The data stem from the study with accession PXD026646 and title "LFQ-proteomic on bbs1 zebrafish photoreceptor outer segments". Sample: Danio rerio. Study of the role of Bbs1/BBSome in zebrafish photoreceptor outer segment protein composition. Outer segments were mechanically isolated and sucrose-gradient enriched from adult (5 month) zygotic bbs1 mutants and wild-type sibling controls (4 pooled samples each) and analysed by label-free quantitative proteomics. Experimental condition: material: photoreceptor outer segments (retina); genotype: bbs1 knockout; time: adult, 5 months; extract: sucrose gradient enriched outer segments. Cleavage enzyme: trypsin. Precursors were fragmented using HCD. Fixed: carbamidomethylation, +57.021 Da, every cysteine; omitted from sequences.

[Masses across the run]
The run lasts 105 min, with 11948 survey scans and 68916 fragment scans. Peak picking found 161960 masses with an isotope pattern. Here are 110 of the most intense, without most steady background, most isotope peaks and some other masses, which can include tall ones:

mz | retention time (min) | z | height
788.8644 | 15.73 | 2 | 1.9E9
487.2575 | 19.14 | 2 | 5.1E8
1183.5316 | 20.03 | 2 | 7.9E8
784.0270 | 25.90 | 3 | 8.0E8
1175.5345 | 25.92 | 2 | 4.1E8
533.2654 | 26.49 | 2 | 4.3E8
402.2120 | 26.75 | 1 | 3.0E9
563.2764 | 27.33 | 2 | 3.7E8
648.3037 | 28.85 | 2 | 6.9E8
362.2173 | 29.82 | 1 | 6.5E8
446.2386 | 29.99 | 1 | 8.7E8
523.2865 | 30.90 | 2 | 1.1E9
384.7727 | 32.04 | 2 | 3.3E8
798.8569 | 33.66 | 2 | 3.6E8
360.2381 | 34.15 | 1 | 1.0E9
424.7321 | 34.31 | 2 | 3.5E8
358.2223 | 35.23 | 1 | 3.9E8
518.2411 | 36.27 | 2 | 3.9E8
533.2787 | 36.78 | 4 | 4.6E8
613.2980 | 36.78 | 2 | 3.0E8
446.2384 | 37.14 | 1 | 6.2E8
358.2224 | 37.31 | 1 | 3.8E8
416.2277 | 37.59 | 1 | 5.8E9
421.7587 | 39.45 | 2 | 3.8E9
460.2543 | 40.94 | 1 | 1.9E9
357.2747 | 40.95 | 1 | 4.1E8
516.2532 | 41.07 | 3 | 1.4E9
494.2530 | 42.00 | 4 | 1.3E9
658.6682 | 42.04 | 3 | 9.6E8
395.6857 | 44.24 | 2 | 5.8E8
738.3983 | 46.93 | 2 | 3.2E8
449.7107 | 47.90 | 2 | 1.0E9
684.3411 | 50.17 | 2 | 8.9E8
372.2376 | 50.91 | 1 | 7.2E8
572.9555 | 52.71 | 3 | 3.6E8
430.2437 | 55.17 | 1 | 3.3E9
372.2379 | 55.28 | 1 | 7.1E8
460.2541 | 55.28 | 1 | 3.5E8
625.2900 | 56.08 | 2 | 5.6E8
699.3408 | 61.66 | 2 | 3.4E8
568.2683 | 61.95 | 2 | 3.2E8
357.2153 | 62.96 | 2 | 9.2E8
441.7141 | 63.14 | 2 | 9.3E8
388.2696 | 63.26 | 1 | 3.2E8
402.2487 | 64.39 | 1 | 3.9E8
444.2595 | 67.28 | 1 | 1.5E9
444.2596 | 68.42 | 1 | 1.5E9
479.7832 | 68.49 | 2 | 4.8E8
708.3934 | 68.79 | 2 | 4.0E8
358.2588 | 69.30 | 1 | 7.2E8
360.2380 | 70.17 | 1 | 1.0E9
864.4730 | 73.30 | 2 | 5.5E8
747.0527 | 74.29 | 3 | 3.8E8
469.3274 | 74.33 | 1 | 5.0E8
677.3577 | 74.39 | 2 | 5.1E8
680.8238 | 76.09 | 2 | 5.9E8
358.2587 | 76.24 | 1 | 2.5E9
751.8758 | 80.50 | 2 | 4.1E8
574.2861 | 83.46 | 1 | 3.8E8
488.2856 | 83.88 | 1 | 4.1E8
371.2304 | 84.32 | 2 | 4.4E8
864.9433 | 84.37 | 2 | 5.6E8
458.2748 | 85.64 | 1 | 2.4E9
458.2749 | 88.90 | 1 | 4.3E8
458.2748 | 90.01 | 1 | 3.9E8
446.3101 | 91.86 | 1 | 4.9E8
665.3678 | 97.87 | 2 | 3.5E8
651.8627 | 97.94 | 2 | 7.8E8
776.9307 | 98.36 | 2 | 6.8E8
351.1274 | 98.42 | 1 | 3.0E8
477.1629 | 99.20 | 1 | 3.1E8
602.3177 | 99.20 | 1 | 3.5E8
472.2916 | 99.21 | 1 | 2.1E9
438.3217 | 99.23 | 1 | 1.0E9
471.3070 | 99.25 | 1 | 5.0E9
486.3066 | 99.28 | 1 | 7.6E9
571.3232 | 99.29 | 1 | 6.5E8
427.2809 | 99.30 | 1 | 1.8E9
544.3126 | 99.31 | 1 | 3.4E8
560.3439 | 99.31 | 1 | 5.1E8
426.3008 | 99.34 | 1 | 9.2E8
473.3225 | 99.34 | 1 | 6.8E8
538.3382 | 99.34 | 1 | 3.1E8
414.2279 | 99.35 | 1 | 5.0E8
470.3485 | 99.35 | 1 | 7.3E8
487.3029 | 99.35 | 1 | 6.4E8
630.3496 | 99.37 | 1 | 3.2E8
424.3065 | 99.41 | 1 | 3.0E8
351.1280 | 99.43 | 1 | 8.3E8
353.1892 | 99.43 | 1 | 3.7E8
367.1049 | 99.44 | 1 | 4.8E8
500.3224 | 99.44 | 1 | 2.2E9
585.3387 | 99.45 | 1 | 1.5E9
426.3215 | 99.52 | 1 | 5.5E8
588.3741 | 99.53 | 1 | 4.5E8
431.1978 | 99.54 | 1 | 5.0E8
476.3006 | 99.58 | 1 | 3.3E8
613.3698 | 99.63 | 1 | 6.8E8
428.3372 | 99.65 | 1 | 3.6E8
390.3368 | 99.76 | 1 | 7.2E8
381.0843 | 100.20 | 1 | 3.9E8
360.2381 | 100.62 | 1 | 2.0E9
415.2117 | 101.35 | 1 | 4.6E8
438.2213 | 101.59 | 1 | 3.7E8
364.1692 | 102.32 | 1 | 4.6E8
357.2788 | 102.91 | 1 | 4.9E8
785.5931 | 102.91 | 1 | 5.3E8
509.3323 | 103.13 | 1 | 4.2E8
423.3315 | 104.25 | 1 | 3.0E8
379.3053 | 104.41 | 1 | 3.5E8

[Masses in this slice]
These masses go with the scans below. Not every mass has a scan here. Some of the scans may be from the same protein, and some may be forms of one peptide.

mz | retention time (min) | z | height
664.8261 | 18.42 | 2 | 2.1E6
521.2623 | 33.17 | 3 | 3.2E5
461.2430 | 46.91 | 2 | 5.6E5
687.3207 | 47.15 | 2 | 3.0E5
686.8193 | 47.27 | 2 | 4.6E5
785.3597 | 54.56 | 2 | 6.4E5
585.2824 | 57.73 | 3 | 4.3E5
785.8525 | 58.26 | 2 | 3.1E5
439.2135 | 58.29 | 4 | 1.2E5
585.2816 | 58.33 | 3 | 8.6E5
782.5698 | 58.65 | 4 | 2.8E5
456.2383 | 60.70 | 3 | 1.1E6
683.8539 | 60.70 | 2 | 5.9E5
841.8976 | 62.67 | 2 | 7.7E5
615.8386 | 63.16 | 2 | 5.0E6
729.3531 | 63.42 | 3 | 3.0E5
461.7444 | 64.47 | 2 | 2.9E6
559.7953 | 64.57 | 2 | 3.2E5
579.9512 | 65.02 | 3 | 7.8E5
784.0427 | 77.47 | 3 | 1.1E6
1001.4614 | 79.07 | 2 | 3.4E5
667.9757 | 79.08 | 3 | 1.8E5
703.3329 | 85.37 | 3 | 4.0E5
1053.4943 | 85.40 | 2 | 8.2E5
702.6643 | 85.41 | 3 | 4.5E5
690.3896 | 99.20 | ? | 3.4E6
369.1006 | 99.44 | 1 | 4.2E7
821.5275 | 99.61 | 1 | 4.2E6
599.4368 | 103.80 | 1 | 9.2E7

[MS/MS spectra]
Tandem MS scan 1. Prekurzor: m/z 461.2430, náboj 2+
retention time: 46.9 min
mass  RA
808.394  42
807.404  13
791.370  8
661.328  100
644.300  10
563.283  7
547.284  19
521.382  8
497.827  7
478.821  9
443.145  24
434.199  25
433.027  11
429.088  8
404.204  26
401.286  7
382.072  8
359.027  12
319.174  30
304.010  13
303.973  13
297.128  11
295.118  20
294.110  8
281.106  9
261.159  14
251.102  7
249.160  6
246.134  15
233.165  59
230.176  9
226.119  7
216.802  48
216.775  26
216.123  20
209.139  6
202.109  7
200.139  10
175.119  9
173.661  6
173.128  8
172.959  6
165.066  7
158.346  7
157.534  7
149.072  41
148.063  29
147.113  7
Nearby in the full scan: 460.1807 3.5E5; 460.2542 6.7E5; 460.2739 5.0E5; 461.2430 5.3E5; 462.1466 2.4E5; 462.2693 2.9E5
Peptide call: IFNIDSGR
Conf.: 99%
Fragment assignments: 175.119 -> y1 +R, 319.174 -> y3 +SG, 434.199 -> y4 +D, 547.284 -> y5 +I, 661.328 -> y6 +N, 808.394 -> y7 +F, 261.159 -> b2 +IF, 644.300 -> y6-NH3, 791.370 -> y7-NH3, 233.165 -> a2

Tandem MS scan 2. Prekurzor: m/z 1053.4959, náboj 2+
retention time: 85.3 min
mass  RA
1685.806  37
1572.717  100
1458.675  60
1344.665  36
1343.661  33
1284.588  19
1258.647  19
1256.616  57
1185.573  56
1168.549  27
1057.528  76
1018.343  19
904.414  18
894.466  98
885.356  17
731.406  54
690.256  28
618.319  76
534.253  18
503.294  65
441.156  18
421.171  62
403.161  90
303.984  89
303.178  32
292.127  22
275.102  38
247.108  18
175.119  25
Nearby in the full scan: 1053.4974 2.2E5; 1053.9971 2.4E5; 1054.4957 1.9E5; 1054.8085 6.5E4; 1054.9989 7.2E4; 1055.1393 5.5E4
Peptide call: EYQLNDSAQYYLDSLQR
Conf.: 99%
Fragment assignments: 175.119 -> y1 +R, 303.178 -> y2 +Q, 503.294 -> y4 +SL, 618.319 -> y5 +D, 731.406 -> y6 +L, 894.466 -> y7 +Y, 1057.528 -> y8 +Y, 1185.573 -> y9 +Q, 1256.616 -> y10 +A, 1343.661 -> y11 +S, 1458.675 -> y12 +D, 1572.717 -> y13 +N, 1685.806 -> y14 +L, 421.171 -> b3 +EYQ, 534.253 -> b4 +L, 1168.549 -> y9-NH3, 275.102 -> b2-H2O, 403.161 -> b3-H2O, 292.127 -> int(YQ), 1344.665 -> y11 isotope

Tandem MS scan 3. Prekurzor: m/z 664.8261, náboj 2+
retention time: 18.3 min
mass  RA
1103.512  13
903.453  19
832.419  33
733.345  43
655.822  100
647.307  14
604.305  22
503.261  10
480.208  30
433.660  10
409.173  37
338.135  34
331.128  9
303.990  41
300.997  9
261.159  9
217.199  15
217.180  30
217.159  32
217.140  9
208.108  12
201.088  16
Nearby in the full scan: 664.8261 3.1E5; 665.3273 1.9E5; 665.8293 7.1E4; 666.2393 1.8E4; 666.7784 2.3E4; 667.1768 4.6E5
Peptide call: QPEAAVETNQNK
Conf.: 99%
Fragment assignments: 261.159 -> y2 +NK, 503.261 -> y4 +NQ, 604.305 -> y5 +T, 733.345 -> y6 +E, 832.419 -> y7 +V, 903.453 -> y8 +A, 1103.512 -> y10 +EA, 208.108 -> b2-H2O, 338.135 -> b3-NH3, 409.173 -> b4-NH3, 480.208 -> b5-NH3, 655.822 -> prec-H2O++, 201.088 -> int(EA)

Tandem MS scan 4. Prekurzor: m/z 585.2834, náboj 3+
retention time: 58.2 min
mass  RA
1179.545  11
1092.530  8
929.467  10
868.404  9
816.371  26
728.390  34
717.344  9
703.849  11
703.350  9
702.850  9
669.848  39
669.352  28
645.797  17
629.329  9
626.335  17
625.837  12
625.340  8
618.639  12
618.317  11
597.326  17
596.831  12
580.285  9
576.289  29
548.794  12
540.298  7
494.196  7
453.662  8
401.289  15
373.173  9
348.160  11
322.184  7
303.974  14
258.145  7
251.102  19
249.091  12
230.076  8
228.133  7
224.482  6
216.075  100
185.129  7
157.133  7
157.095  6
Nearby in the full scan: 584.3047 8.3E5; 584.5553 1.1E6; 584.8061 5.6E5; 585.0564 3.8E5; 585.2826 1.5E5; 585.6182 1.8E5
Peptide call: M[Oxidation]TVVQSYINDQHFR
Conf.: 99%
Fragment assignments: 322.184 -> y2 +FR, 816.371 -> y6, 929.467 -> y7 +I, 1092.530 -> y8 +Y, 1179.545 -> y9 +S, 703.849 -> y11++ +VQ, 249.091 -> b2 +M[Oxidation]T, 348.160 -> b3 +V, 645.797 -> y10-NH3++

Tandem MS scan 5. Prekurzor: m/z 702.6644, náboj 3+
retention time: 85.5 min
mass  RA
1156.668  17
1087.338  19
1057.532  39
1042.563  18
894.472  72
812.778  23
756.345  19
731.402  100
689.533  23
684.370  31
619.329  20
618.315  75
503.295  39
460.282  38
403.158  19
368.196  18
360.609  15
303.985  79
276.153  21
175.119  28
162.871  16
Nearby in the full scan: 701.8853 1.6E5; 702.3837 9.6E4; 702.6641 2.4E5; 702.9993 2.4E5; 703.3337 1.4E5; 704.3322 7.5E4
The same neutral mass as scan 2, at another charge and at about the same time. The peaks in common include scan 2's y1, y4, y5, y6, y7 and y8.
Peptide call: EYQLNDSAQYYLDSLQR
Conf.: 90%
Fragment assignments: 175.119 -> y1 +R, 503.295 -> y4 +SLQ, 618.315 -> y5 +D, 731.402 -> y6 +L, 894.472 -> y7 +Y, 1057.532 -> y8 +Y, 403.158 -> b3-H2O

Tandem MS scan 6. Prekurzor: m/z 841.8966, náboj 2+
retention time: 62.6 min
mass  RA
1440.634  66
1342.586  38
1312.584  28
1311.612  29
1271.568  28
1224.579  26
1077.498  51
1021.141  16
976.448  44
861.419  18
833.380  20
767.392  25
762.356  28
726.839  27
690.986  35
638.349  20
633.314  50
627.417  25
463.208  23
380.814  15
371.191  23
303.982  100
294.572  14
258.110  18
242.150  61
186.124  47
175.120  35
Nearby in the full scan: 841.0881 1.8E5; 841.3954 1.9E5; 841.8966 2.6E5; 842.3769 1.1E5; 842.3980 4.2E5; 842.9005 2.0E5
Peptide call: IQESFTDVEGLCQR isolated at M+1
Conf.: 99%
Fragment assignments: 175.120 -> y1 +R, 463.208 -> y3 +CQ, 633.314 -> y5 +GL, 762.356 -> y6 +E, 861.419 -> y7 +V, 976.448 -> y8 +D, 1077.498 -> y9 +T, 1224.579 -> y10 +F, 1311.612 -> y11 +S, 1440.634 -> y12 +E, 242.150 -> b2 +IQ, 371.191 -> b3 +E, 258.110 -> int(QE)

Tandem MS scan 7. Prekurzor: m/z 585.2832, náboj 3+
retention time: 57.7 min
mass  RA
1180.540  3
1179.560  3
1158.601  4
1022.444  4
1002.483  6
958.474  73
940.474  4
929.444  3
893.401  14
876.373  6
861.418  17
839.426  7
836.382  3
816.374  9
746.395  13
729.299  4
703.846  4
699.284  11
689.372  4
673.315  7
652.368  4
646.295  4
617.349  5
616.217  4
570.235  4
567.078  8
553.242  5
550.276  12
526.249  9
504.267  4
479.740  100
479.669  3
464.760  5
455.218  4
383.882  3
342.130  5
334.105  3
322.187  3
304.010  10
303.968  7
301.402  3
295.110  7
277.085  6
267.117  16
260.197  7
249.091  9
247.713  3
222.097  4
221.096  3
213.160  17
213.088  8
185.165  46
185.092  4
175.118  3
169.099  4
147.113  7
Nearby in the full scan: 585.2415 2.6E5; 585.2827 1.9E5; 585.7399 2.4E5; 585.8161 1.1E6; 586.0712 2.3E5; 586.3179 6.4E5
The same precursor as scan 4. Recurring here: that scan's b2, y2, y6, y9 and y11++.
Peptide call: M[Oxidation]TVVQSYINDQHFR
Conf.: 90%
Fragment assignments: 175.118 -> y1 +R, 322.187 -> y2 +F, 816.374 -> y6, 1179.560 -> y9 +SYI, 703.846 -> y11++ +VQ, 249.091 -> b2 +M[Oxidation]T, 185.092 -> b2-CH4SO, 221.096 -> a2

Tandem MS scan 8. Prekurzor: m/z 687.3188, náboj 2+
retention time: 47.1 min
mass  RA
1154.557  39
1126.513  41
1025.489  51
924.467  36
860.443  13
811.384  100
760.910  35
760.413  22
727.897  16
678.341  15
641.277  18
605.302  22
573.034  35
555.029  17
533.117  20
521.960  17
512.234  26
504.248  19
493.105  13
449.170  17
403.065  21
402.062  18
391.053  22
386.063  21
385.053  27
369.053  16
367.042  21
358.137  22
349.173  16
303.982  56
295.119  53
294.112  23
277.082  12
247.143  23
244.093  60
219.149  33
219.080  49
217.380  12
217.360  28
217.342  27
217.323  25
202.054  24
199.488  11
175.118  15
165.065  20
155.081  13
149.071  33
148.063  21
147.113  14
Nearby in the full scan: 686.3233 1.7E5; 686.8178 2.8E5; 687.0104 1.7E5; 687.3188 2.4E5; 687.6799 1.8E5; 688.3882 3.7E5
Peptide call: AM[Oxidation]ETLGIEYSDK isolated at M+1
Conf.: 99%
Fragment assignments: 147.113 -> y1 +K, 349.173 -> y3 +SD, 512.234 -> y4 +Y, 641.277 -> y5 +E, 811.384 -> y7 +GI, 924.467 -> y8 +L, 1154.557 -> y10 +ET, 219.080 -> b2 +AM[Oxidation], 449.170 -> b4 +ET, 155.081 -> b2-CH4SO

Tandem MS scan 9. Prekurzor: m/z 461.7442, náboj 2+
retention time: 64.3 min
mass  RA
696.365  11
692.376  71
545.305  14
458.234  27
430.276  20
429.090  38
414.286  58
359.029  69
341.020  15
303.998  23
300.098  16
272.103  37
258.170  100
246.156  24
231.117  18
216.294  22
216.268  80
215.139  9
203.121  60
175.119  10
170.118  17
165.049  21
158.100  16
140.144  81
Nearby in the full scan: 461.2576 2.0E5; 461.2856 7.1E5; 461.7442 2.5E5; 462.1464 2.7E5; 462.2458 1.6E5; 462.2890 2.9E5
Peptide call: MVFDVVGR
Conf.: 98%
Fragment assignments: 175.119 -> y1 +R, 430.276 -> y4 +VVG, 545.305 -> y5 +D, 692.376 -> y6 +F, 231.117 -> b2 +MV, 203.121 -> a2

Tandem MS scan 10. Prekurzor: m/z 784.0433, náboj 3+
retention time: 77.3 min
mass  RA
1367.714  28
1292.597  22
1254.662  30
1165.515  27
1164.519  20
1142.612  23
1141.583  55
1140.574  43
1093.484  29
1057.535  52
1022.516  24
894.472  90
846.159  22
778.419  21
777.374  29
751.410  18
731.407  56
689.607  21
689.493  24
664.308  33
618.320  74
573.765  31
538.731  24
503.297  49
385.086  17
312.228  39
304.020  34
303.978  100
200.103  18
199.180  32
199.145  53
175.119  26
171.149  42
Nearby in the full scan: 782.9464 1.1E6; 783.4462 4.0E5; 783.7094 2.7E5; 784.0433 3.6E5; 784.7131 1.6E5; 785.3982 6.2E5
Peptide call: SREYQLNDSAQYYLDSLQR isolated at M+1
Conf.: 99%
Fragment assignments: 175.119 -> y1 +R, 503.297 -> y4 +SLQ, 618.320 -> y5 +D, 731.407 -> y6 +L, 894.472 -> y7 +Y, 1057.535 -> y8 +Y, 664.308 -> b5, 1093.484 -> b9, 1164.519 -> b10 +A, 1292.597 -> b11 +Q, 538.731 -> b9-NH3++, 573.765 -> b10-H2O++, 200.103 -> int(AQ), 1165.515 -> b10 isotope

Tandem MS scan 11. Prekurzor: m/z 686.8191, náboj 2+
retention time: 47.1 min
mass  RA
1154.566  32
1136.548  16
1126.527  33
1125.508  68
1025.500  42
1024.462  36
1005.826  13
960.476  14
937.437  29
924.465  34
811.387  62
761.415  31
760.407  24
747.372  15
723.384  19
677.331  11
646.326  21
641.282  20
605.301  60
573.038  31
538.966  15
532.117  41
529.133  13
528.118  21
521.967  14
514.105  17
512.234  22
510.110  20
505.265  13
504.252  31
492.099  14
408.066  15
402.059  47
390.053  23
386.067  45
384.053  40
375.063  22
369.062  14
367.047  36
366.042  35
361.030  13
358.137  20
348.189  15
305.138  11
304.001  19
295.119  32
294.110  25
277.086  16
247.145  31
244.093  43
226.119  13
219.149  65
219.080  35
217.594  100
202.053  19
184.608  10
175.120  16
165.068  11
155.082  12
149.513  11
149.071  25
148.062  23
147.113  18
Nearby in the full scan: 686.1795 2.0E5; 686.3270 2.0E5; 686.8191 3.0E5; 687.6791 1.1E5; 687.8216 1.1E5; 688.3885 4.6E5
Peptide call: AM[Oxidation]ETLGIEYSDK
Conf.: 99%
Fragment assignments: 147.113 -> y1 +K, 512.234 -> y4 +YSD, 641.282 -> y5 +E, 811.387 -> y7 +GI, 924.465 -> y8 +L, 1025.500 -> y9 +T, 1154.566 -> y10 +E, 219.080 -> b2 +AM[Oxidation], 1024.462 -> b9, 504.252 -> y9-H2O++, 1136.548 -> y10-H2O, 155.082 -> b2-CH4SO

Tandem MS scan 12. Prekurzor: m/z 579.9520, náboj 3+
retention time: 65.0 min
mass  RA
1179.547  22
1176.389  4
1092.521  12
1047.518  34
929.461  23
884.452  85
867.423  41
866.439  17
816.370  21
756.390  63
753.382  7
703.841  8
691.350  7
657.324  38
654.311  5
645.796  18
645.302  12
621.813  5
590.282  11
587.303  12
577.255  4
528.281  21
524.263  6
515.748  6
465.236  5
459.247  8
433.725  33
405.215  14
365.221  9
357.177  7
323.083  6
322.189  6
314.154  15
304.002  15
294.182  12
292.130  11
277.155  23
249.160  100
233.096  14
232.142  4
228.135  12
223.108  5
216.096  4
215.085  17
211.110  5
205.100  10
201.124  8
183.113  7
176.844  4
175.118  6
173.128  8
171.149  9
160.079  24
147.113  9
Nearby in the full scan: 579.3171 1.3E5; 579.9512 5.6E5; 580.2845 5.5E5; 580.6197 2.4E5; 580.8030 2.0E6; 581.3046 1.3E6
Relative to scan 7, the neutral mass is about 15.99 Da lighter. Shared peaks include that scan's y1, y2, y6, y9 and y11++. Moved by the same mass: that scan's b2 to 233.096.
Peptide call: MTVVQSYINDQHFR
Conf.: 99%
Fragment assignments: 175.118 -> y1 +R, 322.189 -> y2 +F, 459.247 -> y3 +H, 587.303 -> y4 +Q, 816.370 -> y6 +ND, 929.461 -> y7 +I, 465.236 -> y7++, 1092.521 -> y8 +Y, 1179.547 -> y9 +S, 590.282 -> y9++, 654.311 -> y10++ +Q, 703.841 -> y11++ +V, 753.382 -> y12++ +V, 233.096 -> b2 +MT, 645.302 -> y10-H2O++, 645.796 -> y10-NH3++, 215.085 -> b2-H2O, 314.154 -> b3-H2O, 205.100 -> a2

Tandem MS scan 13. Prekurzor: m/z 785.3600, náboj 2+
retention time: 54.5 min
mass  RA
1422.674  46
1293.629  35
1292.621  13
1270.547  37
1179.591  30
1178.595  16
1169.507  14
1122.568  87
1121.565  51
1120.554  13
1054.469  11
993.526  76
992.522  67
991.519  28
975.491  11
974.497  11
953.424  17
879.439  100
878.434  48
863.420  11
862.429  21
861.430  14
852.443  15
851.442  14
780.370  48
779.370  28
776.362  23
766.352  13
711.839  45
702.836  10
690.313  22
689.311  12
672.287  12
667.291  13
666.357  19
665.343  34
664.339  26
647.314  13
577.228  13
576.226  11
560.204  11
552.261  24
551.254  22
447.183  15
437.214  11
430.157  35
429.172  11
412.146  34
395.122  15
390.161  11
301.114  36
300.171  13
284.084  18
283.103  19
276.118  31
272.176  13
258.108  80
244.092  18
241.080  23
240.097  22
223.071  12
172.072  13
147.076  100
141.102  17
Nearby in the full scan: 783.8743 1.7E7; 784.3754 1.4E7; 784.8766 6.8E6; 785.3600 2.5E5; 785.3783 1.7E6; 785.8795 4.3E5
Peptide call: LWTDTGTQACFNR
Conf.: 90%
Fragment assignments: 667.291 -> y5, 953.424 -> y8 +GTQ, 1054.469 -> y9 +T, 1169.507 -> y10 +D, 1270.547 -> y11 +T, 300.171 -> b2 +LW, 272.176 -> a2, 776.362 -> prec-H2O++

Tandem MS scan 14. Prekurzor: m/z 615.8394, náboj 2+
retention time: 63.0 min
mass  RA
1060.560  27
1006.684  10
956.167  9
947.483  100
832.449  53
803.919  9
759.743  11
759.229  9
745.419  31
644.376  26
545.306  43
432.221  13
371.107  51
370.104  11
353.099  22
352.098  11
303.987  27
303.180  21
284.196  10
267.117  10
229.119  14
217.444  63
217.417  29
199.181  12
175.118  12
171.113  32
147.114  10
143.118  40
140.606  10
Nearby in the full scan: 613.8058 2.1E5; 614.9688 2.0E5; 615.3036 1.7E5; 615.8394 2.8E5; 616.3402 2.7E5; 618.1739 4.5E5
Peptide call: GIIDSTVLEQR
Conf.: 99%
Fragment assignments: 175.118 -> y1 +R, 303.180 -> y2 +Q, 432.221 -> y3 +E, 545.306 -> y4 +L, 644.376 -> y5 +V, 745.419 -> y6 +T, 832.449 -> y7 +S, 947.483 -> y8 +D, 1060.560 -> y9 +I, 171.113 -> b2 +GI, 284.196 -> b3 +I, 143.118 -> a2, 229.119 -> int(ID)

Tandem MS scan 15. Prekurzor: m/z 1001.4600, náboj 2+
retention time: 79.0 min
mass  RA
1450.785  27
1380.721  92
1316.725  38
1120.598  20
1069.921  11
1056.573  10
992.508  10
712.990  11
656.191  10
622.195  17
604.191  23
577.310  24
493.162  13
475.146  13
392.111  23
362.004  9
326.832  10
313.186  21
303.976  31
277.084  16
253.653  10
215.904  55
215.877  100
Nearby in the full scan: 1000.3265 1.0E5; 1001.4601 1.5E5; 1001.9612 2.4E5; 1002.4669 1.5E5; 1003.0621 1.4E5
Peptide call: M[Oxidation]EDTEPYSTELLAAM[Oxidation]IR
Conf.: 90%
Fragment assignments: 577.310 -> y5, 1120.598 -> y10, 1380.721 -> y12 +PY, 277.084 -> b2 +M[Oxidation]E, 392.111 -> b3 +D, 493.162 -> b4 +T, 622.195 -> b5 +E, 475.146 -> b4-H2O, 604.191 -> b5-H2O

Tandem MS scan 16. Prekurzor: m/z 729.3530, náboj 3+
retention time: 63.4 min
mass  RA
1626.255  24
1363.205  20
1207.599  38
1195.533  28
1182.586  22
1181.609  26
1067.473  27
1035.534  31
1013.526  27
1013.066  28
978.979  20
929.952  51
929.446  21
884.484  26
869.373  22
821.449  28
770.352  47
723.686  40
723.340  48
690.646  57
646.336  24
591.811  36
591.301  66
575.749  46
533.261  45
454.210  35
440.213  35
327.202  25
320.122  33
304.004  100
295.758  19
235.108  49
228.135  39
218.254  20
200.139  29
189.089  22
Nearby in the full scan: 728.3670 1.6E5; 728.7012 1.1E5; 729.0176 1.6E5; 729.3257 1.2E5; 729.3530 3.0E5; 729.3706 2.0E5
Peptide call: RGGGGAEANHAGDFGVSLDELR isolated at M+1
Conf.: 60%
Fragment assignments: 1035.534 -> y9, 1207.599 -> y11 +GD, 929.446 -> y18++, 770.352 -> b9, 454.210 -> b10++ +H, 575.749 -> b13++ +AGD, 723.340 -> prec-NH3+++, 320.122 -> int(GDF), 929.952 -> y18++ isotope

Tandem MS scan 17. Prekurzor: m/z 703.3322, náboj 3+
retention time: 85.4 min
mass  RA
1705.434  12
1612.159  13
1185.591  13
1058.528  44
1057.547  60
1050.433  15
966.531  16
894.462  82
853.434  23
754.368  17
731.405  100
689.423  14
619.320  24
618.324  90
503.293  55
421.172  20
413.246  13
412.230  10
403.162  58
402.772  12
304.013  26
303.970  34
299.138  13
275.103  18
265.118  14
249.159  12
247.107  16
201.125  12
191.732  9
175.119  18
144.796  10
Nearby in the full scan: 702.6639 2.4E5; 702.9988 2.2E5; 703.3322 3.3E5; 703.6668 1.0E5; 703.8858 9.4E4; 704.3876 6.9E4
Peptide call: EYQLNDSAQYYLDSLQR isolated at M+2
Conf.: 98%
Fragment assignments: 175.119 -> y1 +R, 503.293 -> y4 +SLQ, 618.324 -> y5 +D, 731.405 -> y6 +L, 894.462 -> y7 +Y, 1185.591 -> y9 +QY, 421.172 -> b3 +EYQ, 275.103 -> b2-H2O, 403.162 -> b3-H2O, 265.118 -> a2, 201.125 -> int(SL)

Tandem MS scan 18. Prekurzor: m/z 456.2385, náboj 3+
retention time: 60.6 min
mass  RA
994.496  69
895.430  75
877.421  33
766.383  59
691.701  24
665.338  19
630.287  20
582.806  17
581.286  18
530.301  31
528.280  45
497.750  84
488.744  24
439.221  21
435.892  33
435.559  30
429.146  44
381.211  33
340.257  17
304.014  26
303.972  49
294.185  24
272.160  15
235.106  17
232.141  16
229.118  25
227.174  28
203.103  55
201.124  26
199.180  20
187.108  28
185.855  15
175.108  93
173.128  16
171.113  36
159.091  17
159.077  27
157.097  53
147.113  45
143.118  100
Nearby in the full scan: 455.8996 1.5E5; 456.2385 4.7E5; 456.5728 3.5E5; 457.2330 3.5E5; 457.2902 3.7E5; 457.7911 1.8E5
Peptide call: TTGIVETHFSFK
Conf.: 99%
Fragment assignments: 147.113 -> y1 +K, 294.185 -> y2 +F, 381.211 -> y3 +S, 528.280 -> y4 +F, 665.338 -> y5 +H, 766.383 -> y6 +T, 895.430 -> y7 +E, 994.496 -> y8 +V, 497.750 -> y8++, 582.806 -> y10++ +GI, 203.103 -> b2 +TT, 877.421 -> y7-H2O, 488.744 -> y8-H2O++, 175.108 -> a2, 143.118 -> int(GI-CO), 159.077 -> int(TG), 171.113 -> int(GI), 201.124 -> int(VE-CO), 229.118 -> int(VE), 235.106 -> int(FS), 272.160 -> int(TGI)

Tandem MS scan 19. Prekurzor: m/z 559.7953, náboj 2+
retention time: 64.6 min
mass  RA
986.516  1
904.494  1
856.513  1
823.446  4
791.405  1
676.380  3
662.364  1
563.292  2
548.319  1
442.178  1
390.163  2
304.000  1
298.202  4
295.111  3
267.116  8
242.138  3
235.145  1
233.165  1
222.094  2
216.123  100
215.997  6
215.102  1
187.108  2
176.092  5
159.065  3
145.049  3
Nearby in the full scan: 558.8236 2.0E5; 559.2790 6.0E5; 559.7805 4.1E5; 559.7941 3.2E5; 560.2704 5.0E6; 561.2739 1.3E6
Peptide call: DVLENPLYR
Conf.: 90%
Fragment assignments: 548.319 -> y4, 662.364 -> y5 +N, 791.405 -> y6 +E, 904.494 -> y7 +L, 215.102 -> b2 +DV, 986.516 -> y8-NH3, 187.108 -> a2

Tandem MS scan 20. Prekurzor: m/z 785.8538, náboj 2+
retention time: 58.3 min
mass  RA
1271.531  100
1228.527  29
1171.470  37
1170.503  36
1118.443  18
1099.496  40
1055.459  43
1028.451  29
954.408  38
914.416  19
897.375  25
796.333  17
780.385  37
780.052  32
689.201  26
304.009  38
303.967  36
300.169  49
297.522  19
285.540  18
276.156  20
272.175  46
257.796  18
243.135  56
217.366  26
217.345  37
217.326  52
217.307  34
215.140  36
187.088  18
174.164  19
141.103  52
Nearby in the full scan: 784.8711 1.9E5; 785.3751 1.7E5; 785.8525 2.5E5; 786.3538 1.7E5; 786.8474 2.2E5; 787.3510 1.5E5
Relative to scan 13, the neutral mass is about 0.99 Da heavier. The peaks in common include that scan's b2. Moved by the same mass: that scan's y8 to 954.408, y9 to 1055.459, y10 to 1170.503, y11 to 1271.531.
Peptide call: LWTDTGTQ[Deamidated]ACFNR
Conf.: 55%
Other contenders: LWTDTGTQACFN[Deamidated]R (40%)
These differ only in where the modification sits.
Fragment assignments for the leading candidate: 796.333 -> y6, 897.375 -> y7 +T, 954.408 -> y8 +G, 1055.459 -> y9 +T, 1170.503 -> y10 +D, 1271.531 -> y11 +T, 300.169 -> b2 +LW, 1118.443 -> b10-NH3, 272.175 -> a2

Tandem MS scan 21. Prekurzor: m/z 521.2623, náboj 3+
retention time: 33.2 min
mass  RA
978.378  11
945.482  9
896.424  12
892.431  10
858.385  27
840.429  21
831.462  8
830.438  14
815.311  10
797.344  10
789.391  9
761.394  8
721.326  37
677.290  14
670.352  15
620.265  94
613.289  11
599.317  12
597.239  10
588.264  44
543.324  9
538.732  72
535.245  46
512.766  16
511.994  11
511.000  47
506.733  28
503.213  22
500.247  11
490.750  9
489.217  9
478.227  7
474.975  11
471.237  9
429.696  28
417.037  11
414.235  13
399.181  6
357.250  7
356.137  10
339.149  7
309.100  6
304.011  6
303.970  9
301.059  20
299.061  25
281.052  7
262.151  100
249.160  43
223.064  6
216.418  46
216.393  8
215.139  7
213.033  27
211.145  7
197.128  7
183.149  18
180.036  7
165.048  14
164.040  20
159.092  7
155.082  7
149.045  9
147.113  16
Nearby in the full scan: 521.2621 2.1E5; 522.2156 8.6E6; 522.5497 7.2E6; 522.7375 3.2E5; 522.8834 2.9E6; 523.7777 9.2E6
Peptide call: KQDGAVAMEM[Oxidation]QPLK
Conf.: 65%
Other contenders: KQDGAVAM[Oxidation]EMQPLK (25%)
These differ only in where the modification sits.
Fragment assignments for the leading candidate: 147.113 -> y1 +K, 357.250 -> y3 +PL, 761.394 -> y6 +EM[Oxidation]Q, 892.431 -> y7 +M, 500.247 -> b5, 599.317 -> b6 +V, 670.352 -> b7 +A

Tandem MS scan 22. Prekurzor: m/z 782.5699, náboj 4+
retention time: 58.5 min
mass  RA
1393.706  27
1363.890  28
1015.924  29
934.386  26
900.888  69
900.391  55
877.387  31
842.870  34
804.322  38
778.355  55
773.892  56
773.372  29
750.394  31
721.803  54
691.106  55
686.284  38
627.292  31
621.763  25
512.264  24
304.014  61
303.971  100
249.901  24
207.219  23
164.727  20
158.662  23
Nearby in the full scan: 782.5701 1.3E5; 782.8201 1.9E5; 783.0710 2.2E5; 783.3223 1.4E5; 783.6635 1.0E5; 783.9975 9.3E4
Peptide call: EAGHGPGTDEM[Oxidation]TEDELAEDEEEIDHAER
Conf.: 90%
Fragment assignments: 512.264 -> y4, 627.292 -> y5 +D, 621.763 -> y10++, 686.284 -> y11++ +E, 721.803 -> y12++ +A, 778.355 -> y13++ +L, 842.870 -> y14++ +E, 900.391 -> y15++ +D, 804.322 -> b9-H2O, 934.386 -> b18-H2O++, 900.888 -> y15++ isotope

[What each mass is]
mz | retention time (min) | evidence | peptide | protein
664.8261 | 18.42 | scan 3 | QPEAAVETNQNK | atp2b3b
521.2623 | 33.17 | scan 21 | KQDGAVAMEM[Oxidation]QPLK (site uncertain) | atp2b3b
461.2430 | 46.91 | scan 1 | IFNIDSGR | atp2b3b
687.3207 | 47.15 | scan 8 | AM[Oxidation]ETLGIEYSDK isolated at M+1 | gnao1b
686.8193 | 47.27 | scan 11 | AM[Oxidation]ETLGIEYSDK | gnao1b
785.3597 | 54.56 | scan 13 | LWTDTGTQACFNR | gnao1b
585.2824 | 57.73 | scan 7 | M[Oxidation]TVVQSYINDQHFR | atp2b3b
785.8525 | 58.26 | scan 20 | LWTDTGTQ[Deamidated]ACFNR (site uncertain) | gnao1b
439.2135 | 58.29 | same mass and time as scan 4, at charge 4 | M[Oxidation]TVVQSYINDQHFR | atp2b3b
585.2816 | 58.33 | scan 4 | M[Oxidation]TVVQSYINDQHFR | atp2b3b
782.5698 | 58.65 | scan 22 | EAGHGPGTDEM[Oxidation]TEDELAEDEEEIDHAER | atp2b3b
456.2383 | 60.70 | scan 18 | TTGIVETHFSFK | gnao1b
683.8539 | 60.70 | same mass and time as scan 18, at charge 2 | TTGIVETHFSFK | gnao1b
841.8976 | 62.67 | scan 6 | IQESFTDVEGLCQR isolated at M+1 | atp2b3b
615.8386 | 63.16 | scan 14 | GIIDSTVLEQR | atp2b3b
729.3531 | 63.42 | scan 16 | RGGGGAEANHAGDFGVSLDELR isolated at M+1 (uncertain) | atp2b3b, if the peptide is right
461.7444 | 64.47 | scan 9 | MVFDVVGR | gnao1b
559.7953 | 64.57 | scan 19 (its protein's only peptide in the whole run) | DVLENPLYR | ugt5g1 (rests on one peptide)
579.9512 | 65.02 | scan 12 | MTVVQSYINDQHFR | atp2b3b
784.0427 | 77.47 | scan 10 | SREYQLNDSAQYYLDSLQR isolated at M+1 | gnao1b
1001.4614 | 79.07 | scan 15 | M[Oxidation]EDTEPYSTELLAAM[Oxidation]IR | gnao1b
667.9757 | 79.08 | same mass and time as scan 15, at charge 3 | M[Oxidation]EDTEPYSTELLAAM[Oxidation]IR | gnao1b
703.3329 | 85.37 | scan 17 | EYQLNDSAQYYLDSLQR isolated at M+2 | gnao1b
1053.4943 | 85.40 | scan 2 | EYQLNDSAQYYLDSLQR | gnao1b
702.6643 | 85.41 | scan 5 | EYQLNDSAQYYLDSLQR | gnao1b
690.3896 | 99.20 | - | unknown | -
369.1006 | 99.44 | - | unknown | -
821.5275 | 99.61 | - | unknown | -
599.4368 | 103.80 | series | likely an ethoxylated polymer, in a series 44.026 Da apart in neutral mass | -

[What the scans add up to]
- Scans 1, 3, 4, 6, 7, 12, 14, 21 and 22: 7 peptides of Plasma membrane calcium-transporting ATPase 3b isoform X4 (atp2b3b, A0AC58IK04). These scans cover residues 56-69, 333-344, 347-360, 508-521, 801-811, 975-982 and 1093-1120 of its 1198 residues. Scan 16 may belong here too.
- Scans 2, 5, 8, 9, 10, 11, 13, 15, 17, 18 and 20: 7 peptides of Guanine nucleotide-binding protein G(o) subunit alpha (gnao1b, Q6P967). These scans cover residues 87-98, 106-162 and 182-193 of its 354 residues.